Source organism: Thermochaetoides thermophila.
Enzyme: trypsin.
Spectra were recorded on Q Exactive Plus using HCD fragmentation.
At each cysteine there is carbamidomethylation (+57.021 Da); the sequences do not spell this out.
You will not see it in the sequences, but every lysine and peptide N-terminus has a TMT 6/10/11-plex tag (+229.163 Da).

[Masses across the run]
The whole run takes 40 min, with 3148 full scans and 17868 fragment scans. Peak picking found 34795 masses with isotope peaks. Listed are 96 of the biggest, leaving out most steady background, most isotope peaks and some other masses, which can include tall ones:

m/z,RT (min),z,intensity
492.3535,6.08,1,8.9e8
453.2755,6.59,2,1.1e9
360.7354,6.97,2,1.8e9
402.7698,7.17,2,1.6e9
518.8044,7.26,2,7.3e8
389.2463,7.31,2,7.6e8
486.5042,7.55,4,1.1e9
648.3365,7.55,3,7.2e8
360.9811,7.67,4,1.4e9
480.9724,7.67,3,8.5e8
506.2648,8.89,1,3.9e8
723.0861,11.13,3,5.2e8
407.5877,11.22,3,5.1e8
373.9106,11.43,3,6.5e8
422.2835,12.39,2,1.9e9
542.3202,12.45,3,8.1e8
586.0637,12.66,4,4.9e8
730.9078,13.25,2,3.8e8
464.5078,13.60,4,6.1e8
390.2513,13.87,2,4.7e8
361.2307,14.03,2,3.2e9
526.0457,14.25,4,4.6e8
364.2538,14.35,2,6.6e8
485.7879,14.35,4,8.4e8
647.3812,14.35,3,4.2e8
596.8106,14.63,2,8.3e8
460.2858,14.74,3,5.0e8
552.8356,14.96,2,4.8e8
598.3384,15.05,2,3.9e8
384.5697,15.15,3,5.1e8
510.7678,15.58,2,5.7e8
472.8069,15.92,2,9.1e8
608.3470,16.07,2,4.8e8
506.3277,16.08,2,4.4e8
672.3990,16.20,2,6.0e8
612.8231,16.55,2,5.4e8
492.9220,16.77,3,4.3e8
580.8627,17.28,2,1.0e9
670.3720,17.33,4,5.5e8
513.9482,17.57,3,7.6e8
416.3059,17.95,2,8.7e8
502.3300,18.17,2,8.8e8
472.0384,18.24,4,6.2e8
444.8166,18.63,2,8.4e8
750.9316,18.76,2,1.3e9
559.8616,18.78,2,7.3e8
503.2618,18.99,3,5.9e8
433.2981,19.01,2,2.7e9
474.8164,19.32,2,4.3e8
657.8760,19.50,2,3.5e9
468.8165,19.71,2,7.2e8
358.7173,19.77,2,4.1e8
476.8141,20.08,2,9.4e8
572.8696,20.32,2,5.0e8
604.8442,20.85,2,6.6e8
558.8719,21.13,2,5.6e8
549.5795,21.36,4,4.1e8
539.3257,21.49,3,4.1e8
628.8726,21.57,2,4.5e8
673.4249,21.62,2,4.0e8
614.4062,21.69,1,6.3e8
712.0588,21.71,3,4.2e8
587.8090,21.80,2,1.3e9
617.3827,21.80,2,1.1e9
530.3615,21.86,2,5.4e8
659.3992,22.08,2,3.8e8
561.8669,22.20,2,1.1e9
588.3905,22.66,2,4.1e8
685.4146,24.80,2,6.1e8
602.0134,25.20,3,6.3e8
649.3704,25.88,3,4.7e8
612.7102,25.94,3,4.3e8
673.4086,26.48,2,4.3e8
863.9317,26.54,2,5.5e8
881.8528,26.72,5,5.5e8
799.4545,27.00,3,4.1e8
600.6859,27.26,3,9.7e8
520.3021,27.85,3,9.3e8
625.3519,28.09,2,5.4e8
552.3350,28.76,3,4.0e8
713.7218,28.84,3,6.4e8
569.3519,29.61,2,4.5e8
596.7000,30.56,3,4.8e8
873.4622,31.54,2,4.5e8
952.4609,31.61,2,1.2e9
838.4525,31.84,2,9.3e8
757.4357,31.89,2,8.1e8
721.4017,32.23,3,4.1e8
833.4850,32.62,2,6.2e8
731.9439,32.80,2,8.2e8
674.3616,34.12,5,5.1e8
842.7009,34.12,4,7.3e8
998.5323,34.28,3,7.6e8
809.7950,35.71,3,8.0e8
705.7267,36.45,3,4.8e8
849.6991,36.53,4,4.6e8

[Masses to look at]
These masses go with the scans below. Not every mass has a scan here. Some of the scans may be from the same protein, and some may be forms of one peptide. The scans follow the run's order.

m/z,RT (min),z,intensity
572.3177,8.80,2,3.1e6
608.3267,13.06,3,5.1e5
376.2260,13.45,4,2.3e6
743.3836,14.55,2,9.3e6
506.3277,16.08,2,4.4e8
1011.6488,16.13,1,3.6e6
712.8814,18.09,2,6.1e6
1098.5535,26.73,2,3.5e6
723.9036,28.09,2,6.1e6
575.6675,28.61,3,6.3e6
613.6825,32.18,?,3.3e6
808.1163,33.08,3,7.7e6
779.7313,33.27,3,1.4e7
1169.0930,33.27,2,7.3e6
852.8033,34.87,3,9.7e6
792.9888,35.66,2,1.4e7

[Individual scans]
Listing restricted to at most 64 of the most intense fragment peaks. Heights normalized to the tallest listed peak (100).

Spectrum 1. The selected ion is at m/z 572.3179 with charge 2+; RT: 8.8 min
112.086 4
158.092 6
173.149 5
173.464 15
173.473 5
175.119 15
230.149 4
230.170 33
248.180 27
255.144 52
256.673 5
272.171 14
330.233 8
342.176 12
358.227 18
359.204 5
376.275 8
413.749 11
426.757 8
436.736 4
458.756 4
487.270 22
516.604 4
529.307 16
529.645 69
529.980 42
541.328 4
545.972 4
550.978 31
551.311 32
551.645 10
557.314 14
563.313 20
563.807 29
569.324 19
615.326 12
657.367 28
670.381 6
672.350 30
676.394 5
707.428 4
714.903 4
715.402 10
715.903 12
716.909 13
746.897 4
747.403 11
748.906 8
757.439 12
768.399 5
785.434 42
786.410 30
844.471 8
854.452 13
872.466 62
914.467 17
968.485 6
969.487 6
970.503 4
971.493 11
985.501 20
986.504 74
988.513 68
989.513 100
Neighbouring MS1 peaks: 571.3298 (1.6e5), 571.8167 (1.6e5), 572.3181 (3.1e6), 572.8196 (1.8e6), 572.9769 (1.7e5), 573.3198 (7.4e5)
Candidate: QEQGLSPR
Confidence: 99%
Annotation: 112.086: imm. R-NH3 | 158.092: y1-NH3 | 175.119: y1 | 230.170: whole tag | 255.144: y2-NH3 | 272.171: y2 | 330.233: a1 | 342.176: y3-NH3 | 358.227: b1 | 359.204: y3 | 487.270: b2 | 529.307: y5 | 563.313: prec-H2O 2+ | 563.807: prec-NH3 2+ | 615.326: b3 | 657.367: y6 | 672.350: b4 | 757.439: a5 | 785.434: b5 | 786.410: y7 | 844.471: a6 | 854.452: b6-H2O | 872.466: b6

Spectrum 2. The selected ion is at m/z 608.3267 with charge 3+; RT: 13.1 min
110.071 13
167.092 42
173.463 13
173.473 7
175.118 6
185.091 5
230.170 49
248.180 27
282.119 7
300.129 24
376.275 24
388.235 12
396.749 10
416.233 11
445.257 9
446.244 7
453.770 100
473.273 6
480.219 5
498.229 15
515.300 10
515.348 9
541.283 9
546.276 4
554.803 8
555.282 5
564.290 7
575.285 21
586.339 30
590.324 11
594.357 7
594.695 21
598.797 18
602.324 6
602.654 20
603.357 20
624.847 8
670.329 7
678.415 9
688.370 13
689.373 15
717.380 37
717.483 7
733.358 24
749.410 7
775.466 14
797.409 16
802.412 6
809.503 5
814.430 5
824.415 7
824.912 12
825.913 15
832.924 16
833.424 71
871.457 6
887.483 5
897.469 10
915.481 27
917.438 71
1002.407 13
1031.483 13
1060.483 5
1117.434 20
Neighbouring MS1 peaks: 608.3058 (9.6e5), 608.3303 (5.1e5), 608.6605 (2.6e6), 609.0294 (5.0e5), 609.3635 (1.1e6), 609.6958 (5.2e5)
Candidate: SEELNDNPYRK
Confidence: 99%
Annotation: 230.170: whole tag | 376.275: y1 | 388.235: y4-NH3 2+ | 396.749: y4 2+ | 445.257: y5-NH3 2+ | 446.244: b2 | 453.770: y5 2+ | 515.348: y2-NH3 | 575.285: b3 | 602.324: prec-H2O 3+ | 602.654: prec-NH3 3+ | 624.847: y8 2+ | 678.415: y3-NH3 | 688.370: b4 | 689.373: y9 2+ | 775.466: y4-NH3 | 802.412: b5 | 917.438: b6 | 1031.483: b7

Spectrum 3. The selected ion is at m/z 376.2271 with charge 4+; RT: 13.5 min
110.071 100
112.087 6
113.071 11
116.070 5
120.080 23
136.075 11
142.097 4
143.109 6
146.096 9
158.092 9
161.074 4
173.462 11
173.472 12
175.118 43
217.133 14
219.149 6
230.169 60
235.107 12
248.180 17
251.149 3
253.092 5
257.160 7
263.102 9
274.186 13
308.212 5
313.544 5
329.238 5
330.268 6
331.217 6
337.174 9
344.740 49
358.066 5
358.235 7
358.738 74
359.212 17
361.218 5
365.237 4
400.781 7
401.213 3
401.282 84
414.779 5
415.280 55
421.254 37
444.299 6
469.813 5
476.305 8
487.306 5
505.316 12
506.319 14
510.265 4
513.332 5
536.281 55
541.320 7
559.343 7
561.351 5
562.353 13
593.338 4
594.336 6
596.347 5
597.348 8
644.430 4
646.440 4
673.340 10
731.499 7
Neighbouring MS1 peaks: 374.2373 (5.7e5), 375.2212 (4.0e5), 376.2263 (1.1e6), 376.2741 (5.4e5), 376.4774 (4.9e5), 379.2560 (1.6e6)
Candidate: EKIHDFVR
Confidence: 99%
Annotation: 110.071: imm. H | 112.087: imm. R-NH3 | 120.080: imm. F | 158.092: y1-NH3 | 175.118: y1 | 230.169: whole tag | 235.107: int DF-CO | 251.149: int IH | 253.092: int HD | 257.160: y2-NH3 | 263.102: int DF | 274.186: y2 | 331.217: a1 | 337.174: y5 2+ | 358.738: b2 2+ | 359.212: b1 | 361.218: b5 3+ | 415.280: b3 2+ | 421.254: y3 | 536.281: y4 | 541.320: b5 2+ | 673.340: y5

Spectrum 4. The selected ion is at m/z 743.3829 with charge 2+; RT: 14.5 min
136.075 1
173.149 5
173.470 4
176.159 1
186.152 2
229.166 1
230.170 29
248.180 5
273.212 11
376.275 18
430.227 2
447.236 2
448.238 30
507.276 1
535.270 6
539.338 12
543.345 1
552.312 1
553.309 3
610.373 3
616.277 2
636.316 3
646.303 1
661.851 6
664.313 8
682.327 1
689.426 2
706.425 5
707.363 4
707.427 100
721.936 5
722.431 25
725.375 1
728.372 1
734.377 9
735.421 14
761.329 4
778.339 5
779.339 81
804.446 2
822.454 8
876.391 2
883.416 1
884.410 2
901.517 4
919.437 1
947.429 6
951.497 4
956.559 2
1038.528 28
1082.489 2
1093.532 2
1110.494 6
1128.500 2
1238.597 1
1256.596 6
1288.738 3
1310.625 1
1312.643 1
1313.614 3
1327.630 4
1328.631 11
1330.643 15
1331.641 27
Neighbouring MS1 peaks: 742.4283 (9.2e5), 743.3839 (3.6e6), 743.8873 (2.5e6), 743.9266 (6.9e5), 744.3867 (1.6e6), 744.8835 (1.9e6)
Candidate: W[Dioxidation]SEDPAYK
Confidence: 90%
Annotation: 136.075: imm. Y | 230.170: whole tag | 376.275: y1 | 448.238: b1 | 507.276: a2 | 535.270: b2 | 539.338: y2 | 610.373: y3 | 636.316: a3 | 646.303: b3-H2O | 664.313: b3 | 707.427: y4 | 734.377: prec-H2O 2+ | 761.329: b4-H2O | 779.339: b4 | 804.446: y5-H2O | 822.454: y5 | 876.391: b5 | 919.437: a6 | 947.429: b6 | 951.497: y6 | 1038.528: y7 | 1110.494: b7

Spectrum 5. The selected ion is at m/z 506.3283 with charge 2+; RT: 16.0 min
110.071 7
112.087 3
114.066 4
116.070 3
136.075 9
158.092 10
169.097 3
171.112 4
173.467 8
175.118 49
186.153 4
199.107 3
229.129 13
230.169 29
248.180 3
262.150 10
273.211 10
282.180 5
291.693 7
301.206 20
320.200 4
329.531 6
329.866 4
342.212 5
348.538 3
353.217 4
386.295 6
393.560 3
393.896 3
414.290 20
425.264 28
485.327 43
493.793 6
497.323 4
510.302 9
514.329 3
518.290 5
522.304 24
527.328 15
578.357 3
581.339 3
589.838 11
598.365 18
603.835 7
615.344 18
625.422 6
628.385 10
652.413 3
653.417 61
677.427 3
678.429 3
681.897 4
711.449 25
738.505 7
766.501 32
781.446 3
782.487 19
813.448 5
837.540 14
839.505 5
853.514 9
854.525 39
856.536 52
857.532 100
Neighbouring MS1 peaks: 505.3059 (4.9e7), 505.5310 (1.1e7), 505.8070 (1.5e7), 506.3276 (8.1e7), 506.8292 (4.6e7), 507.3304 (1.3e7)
Candidate: AIAPALAR
Confidence: 99%
Annotation: 112.087: imm. R-NH3 | 158.092: y1-NH3 | 169.097: int AP | 175.118: y1 | 229.129: y2-NH3 | 230.169: whole tag | 273.211: a1 | 282.180: int IAP | 301.206: b1 | 342.212: y3-NH3 | 353.217: int IAPA | 386.295: a2 | 414.290: b2 | 485.327: b3 | 497.323: prec-H2O 2+ | 510.302: y5-NH3 | 527.328: y5 | 581.339: y6-NH3 | 598.365: y6 | 625.422: a5 | 653.417: b5 | 711.449: y7 | 738.505: a6 | 766.501: b6 | 837.540: b7

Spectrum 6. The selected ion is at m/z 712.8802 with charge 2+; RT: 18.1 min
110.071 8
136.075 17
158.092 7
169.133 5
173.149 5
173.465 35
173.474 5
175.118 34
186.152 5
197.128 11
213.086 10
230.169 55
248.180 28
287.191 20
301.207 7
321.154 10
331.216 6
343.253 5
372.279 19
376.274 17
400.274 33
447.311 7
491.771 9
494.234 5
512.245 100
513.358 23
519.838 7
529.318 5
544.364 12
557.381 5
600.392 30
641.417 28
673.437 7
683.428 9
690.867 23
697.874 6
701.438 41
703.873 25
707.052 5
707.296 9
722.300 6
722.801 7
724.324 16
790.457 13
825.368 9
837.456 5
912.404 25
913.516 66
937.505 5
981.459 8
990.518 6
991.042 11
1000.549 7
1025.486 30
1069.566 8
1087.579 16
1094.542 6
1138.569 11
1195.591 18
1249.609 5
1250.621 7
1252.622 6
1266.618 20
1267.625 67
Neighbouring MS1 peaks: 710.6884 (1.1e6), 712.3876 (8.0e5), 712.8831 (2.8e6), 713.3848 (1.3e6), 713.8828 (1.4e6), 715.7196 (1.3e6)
Candidate: GILSTPDSSYR
Confidence: 99%
Annotation: 136.075: imm. Y | 158.092: y1-NH3 | 175.118: y1 | 213.086: int PD | 230.169: whole tag | 287.191: b1 | 321.154: y2-NH3 | 372.279: a2 | 400.274: b2 | 494.234: y4-H2O | 512.245: y4 | 513.358: b3 | 600.392: b4 | 683.428: b5-H2O | 701.438: b5 | 703.873: prec-H2O 2+ | 707.296: y6-NH3 | 724.324: y6 | 825.368: y7 | 912.404: y8 | 913.516: b7 | 1000.549: b8 | 1025.486: y9 | 1069.566: b9-H2O | 1087.579: b9 | 1138.569: y10

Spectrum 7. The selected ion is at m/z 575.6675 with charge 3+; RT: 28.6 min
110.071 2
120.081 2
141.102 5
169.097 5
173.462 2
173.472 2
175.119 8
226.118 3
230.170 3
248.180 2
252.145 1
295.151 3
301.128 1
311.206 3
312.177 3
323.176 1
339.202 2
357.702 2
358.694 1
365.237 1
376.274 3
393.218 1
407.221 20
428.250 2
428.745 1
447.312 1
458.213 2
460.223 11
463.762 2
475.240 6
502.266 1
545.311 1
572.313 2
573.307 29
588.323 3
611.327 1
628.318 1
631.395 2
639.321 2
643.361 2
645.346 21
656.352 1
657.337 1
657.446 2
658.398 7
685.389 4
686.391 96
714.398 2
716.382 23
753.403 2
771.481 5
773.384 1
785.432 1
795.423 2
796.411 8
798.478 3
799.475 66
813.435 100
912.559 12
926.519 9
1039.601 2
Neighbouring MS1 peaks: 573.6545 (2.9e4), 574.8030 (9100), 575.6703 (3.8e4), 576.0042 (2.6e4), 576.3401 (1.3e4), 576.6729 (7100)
Candidate: DDLLILPAGIYHR
Confidence: 99%
Annotation: 110.071: imm. H | 141.102: int PA-CO | 169.097: int PA | 175.119: y1 | 226.118: int PAG | 230.170: whole tag | 295.151: y2-NH3 | 301.128: int YH | 312.177: y2 | 323.176: y5 2+ | 339.202: int LPAG | 358.694: y6 2+ | 407.221: y7 2+ | 458.213: y3-NH3 | 460.223: b2 | 463.762: y8 2+ | 475.240: y3 | 502.266: int PAGIY | 545.311: a3 | 573.307: b3 | 588.323: y4 | 628.318: y5-NH3 | 639.321: int PAGIYH | 645.346: y5 | 658.398: a4 | 686.391: b4 | 716.382: y6 | 771.481: a5 | 796.411: y7-NH3 | 799.475: b5 | 813.435: y7 | 912.559: b6 | 926.519: y8 | 1039.601: y9

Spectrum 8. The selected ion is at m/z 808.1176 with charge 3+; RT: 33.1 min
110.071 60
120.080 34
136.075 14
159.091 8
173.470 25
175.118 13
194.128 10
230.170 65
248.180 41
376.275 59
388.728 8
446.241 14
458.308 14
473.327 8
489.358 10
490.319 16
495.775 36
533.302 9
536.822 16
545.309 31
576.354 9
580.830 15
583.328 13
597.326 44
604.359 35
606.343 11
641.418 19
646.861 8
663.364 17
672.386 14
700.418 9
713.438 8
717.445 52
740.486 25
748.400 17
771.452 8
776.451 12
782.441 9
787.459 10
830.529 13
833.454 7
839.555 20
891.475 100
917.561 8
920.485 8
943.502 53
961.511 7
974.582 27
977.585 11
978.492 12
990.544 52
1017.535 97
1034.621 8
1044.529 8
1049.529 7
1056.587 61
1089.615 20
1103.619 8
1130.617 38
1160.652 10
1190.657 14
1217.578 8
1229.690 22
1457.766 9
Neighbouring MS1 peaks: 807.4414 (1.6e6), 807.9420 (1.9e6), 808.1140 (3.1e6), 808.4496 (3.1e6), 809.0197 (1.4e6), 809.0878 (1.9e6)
Candidate: AFSAGLDVVAASEGSILNNK picked at isotope +1
Confidence: 99%
Annotation: 120.080: imm. F | 230.170: whole tag | 376.275: y1 | 490.319: y2 | 604.359: y3 | 606.343: b4 | 663.364: b5 | 700.418: y4-NH3 | 717.445: y4 | 776.451: b6 | 830.529: y5 | 891.475: b7 | 917.561: y6 | 974.582: y7 | 990.544: b8 | 1089.615: b9 | 1103.619: y8 | 1160.652: b10 | 1190.657: y9

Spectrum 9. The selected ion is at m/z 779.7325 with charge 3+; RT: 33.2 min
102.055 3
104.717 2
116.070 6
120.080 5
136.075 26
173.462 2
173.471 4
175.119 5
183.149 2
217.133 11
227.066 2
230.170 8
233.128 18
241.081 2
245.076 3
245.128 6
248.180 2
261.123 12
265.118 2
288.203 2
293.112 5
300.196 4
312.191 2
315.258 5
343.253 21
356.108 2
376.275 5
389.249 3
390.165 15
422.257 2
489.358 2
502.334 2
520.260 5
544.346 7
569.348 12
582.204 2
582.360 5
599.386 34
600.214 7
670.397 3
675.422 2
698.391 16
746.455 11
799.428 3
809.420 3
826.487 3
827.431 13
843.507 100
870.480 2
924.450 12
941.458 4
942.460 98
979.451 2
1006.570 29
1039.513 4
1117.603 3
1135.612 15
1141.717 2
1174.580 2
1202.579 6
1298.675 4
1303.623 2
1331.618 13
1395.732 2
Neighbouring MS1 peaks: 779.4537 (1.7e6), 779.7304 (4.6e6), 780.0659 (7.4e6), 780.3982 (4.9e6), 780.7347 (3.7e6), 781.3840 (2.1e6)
Candidate: LPEEEDPYEYPFPLTLR
Confidence: 99%
Annotation: 102.055: imm. E | 120.080: imm. F | 136.075: imm. Y | 175.119: y1 | 217.133: int PF-CO | 227.066: int ED-H2O | 230.170: whole tag | 233.128: int PY-CO | 245.076: int ED | 245.128: int PF | 261.123: int PY | 265.118: int YE-CO | 288.203: y2 | 293.112: int YE | 300.196: y5 2+ | 312.191: int PLT | 315.258: a1 | 343.253: b1 | 389.249: y3 | 390.165: int PYE | 422.257: y7 2+ | 502.334: y4 | 569.348: b3 | 582.360: y5-NH3 | 599.386: y5 | 600.214: int PEEED | 670.397: a4 | 698.391: b4 | 746.455: y6 | 809.420: b5-H2O | 826.487: y7-NH3 | 827.431: b5 | 843.507: y7 | 924.450: b6-H2O | 942.460: b6 | 1006.570: y8 | 1039.513: b7 | 1117.603: y9-H2O | 1135.612: y9 | 1174.580: a8 | 1202.579: b8 | 1298.675: y10 | 1303.623: a9 | 1331.618: b9 | 1395.732: y11

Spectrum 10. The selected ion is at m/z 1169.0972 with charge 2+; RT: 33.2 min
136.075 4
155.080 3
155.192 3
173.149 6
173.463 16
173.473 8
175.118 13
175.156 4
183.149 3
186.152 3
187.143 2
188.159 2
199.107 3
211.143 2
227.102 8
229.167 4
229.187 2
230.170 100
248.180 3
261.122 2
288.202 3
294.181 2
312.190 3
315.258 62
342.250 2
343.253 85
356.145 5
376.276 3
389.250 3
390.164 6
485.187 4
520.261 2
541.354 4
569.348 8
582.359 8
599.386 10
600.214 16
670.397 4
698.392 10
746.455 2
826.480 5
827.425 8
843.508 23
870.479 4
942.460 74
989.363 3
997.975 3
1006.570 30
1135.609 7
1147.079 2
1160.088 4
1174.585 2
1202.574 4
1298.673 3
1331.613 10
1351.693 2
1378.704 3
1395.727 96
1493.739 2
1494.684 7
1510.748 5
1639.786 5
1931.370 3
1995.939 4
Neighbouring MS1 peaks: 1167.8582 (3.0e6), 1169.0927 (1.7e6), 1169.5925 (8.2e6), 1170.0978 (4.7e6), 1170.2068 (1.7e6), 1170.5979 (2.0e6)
The same neutral mass as scan 9, in a different charge state and at about the same time. The peaks in common include scan 9's y3, y5, y6, y7, y8, y9, y10 and y11.
Candidate: LPEEEDPYEYPFPLTLR
Confidence: 99%
Annotation: 136.075: imm. Y | 175.118: y1 | 183.149: int PL-CO | 199.107: int PE-CO | 211.143: int PL | 227.102: int PE | 230.170: whole tag | 261.122: int PY | 288.202: y2 | 294.181: int PLT-H2O | 312.190: int PLT | 315.258: a1 | 343.253: b1 | 356.145: int PEE | 389.250: y3 | 390.164: int PYE | 485.187: int PEEE | 541.354: a3 | 569.348: b3 | 582.359: y5-NH3 | 599.386: y5 | 600.214: int PEEED | 670.397: a4 | 698.392: b4 | 746.455: y6 | 826.480: y7-NH3 | 827.425: b5 | 843.508: y7 | 942.460: b6 | 997.975: y16 2+ | 1006.570: y8 | 1135.609: y9 | 1160.088: prec-H2O 2+ | 1174.585: a8 | 1202.574: b8 | 1298.673: y10 | 1331.613: b9 | 1378.704: y11-NH3 | 1395.727: y11 | 1493.739: y12-NH3 | 1494.684: b10 | 1510.748: y12 | 1639.786: y13

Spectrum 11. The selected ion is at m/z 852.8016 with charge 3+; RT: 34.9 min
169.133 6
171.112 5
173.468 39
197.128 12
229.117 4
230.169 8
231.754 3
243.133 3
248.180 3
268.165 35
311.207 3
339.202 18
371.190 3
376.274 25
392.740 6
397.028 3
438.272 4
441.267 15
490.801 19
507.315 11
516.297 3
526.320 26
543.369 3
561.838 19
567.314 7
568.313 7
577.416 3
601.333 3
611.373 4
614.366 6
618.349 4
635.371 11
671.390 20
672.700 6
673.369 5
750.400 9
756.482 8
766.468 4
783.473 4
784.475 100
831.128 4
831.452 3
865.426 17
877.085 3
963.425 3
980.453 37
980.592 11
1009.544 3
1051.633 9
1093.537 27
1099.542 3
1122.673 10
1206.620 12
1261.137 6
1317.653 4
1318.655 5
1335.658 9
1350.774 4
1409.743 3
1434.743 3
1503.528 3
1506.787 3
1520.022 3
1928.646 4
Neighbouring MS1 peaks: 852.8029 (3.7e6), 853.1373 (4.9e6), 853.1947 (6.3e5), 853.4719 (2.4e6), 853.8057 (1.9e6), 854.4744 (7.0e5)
Candidate: VVADGIPVAAVELLDDDQMK
Confidence: 99%
Annotation: 169.133: int PV-CO | 171.112: int VA | 197.128: int PV | 229.117: int VE | 230.169: whole tag | 243.133: int EL | 268.165: int GIP | 339.202: int PVAA | 371.190: int AAVE | 376.274: y1 | 438.272: int PVAAV | 507.315: y2 | 567.314: int PVAAVE | 614.366: b4 | 618.349: y3-NH3 | 635.371: y3 | 671.390: b5 | 750.400: y4 | 756.482: a6 | 766.468: b6-H2O | 784.475: b6 | 865.426: y5 | 963.425: y6-NH3 | 980.453: y6 | 980.592: b8 | 1051.633: b9 | 1093.537: y7 | 1122.673: b10 | 1206.620: y8 | 1317.653: y9-H2O | 1318.655: y9-H2O 13C | 1335.658: y9 | 1350.774: b12 | 1434.743: y10

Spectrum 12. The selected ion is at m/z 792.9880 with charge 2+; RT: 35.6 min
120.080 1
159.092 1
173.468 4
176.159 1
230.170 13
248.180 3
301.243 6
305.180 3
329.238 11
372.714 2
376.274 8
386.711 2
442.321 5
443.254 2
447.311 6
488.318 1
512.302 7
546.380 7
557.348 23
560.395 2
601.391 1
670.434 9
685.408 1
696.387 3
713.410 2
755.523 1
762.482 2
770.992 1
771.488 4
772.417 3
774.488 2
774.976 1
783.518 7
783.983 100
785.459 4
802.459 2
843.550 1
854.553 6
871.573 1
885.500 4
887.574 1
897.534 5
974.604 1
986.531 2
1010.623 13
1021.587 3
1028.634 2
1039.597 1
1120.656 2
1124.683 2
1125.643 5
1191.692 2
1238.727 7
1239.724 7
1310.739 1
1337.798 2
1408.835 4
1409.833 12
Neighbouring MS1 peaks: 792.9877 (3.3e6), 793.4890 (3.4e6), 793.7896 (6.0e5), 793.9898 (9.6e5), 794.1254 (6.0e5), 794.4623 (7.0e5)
Candidate: not identified
Seems to contain ions of: APNPYLLAADNPQALISLLR (3+), giving 488.318: y4 | 512.302: b3 | 772.417: b5 | 885.500: b6 | 1124.683: y10 | 1310.739: y12

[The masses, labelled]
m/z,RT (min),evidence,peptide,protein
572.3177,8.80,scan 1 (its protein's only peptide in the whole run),QEQGLSPR,Peptide hydrolase (G0SH07) (rests on one peptide)
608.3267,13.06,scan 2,SEELNDNPYRK,ADI1
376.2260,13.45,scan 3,EKIHDFVR,Glycogen [starch] synthase (G0S7Q3)
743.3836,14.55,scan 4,W[Dioxidation]SEDPAYK,Thioredoxin (G0S7P1)
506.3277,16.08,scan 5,AIAPALAR,Thioredoxin (G0S7P1)
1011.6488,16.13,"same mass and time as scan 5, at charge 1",AIAPALAR,Thioredoxin (G0S7P1)
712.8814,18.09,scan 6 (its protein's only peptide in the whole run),GILSTPDSSYR,N-acetylglucosamine-induced protein 1 (G0SBI9) (rests on one peptide)
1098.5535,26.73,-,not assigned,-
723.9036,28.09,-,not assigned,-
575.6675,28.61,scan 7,DDLLILPAGIYHR,ADI1
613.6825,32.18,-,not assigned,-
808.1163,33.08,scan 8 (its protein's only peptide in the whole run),AFSAGLDVVAASEGSILNNK picked at isotope +1,Enoyl CoA hydratase-like protein (G0SDQ2) (rests on one peptide)
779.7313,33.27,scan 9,LPEEEDPYEYPFPLTLR,Glycogen [starch] synthase (G0S7Q3)
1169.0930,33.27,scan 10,LPEEEDPYEYPFPLTLR,Glycogen [starch] synthase (G0S7Q3)
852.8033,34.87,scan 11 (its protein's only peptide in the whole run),VVADGIPVAAVELLDDDQMK,D-lactate dehydrogenase (cytochrome) (G0SHU4) (rests on one peptide)
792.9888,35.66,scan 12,not assigned,-

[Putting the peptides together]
- Scans 2 and 7: 2 peptides of Acireductone dioxygenase (ADI1, G0S532, Chaetomium thermophilum). These scans cover residues 115-127 and 151-161 of its 169 residues.
- Scans 3, 9 and 10: 2 peptides of Glycogen [starch] synthase (CTHT_0028430, G0S7Q3, Chaetomium thermophilum). These scans cover residues 292-299 and 673-689 of its 705 residues.
- Scans 4 and 5: 2 peptides of Thioredoxin (CTHT_0037020, G0S7P1, Chaetomium thermophilum). These scans cover residues 36-51 of its 109 residues.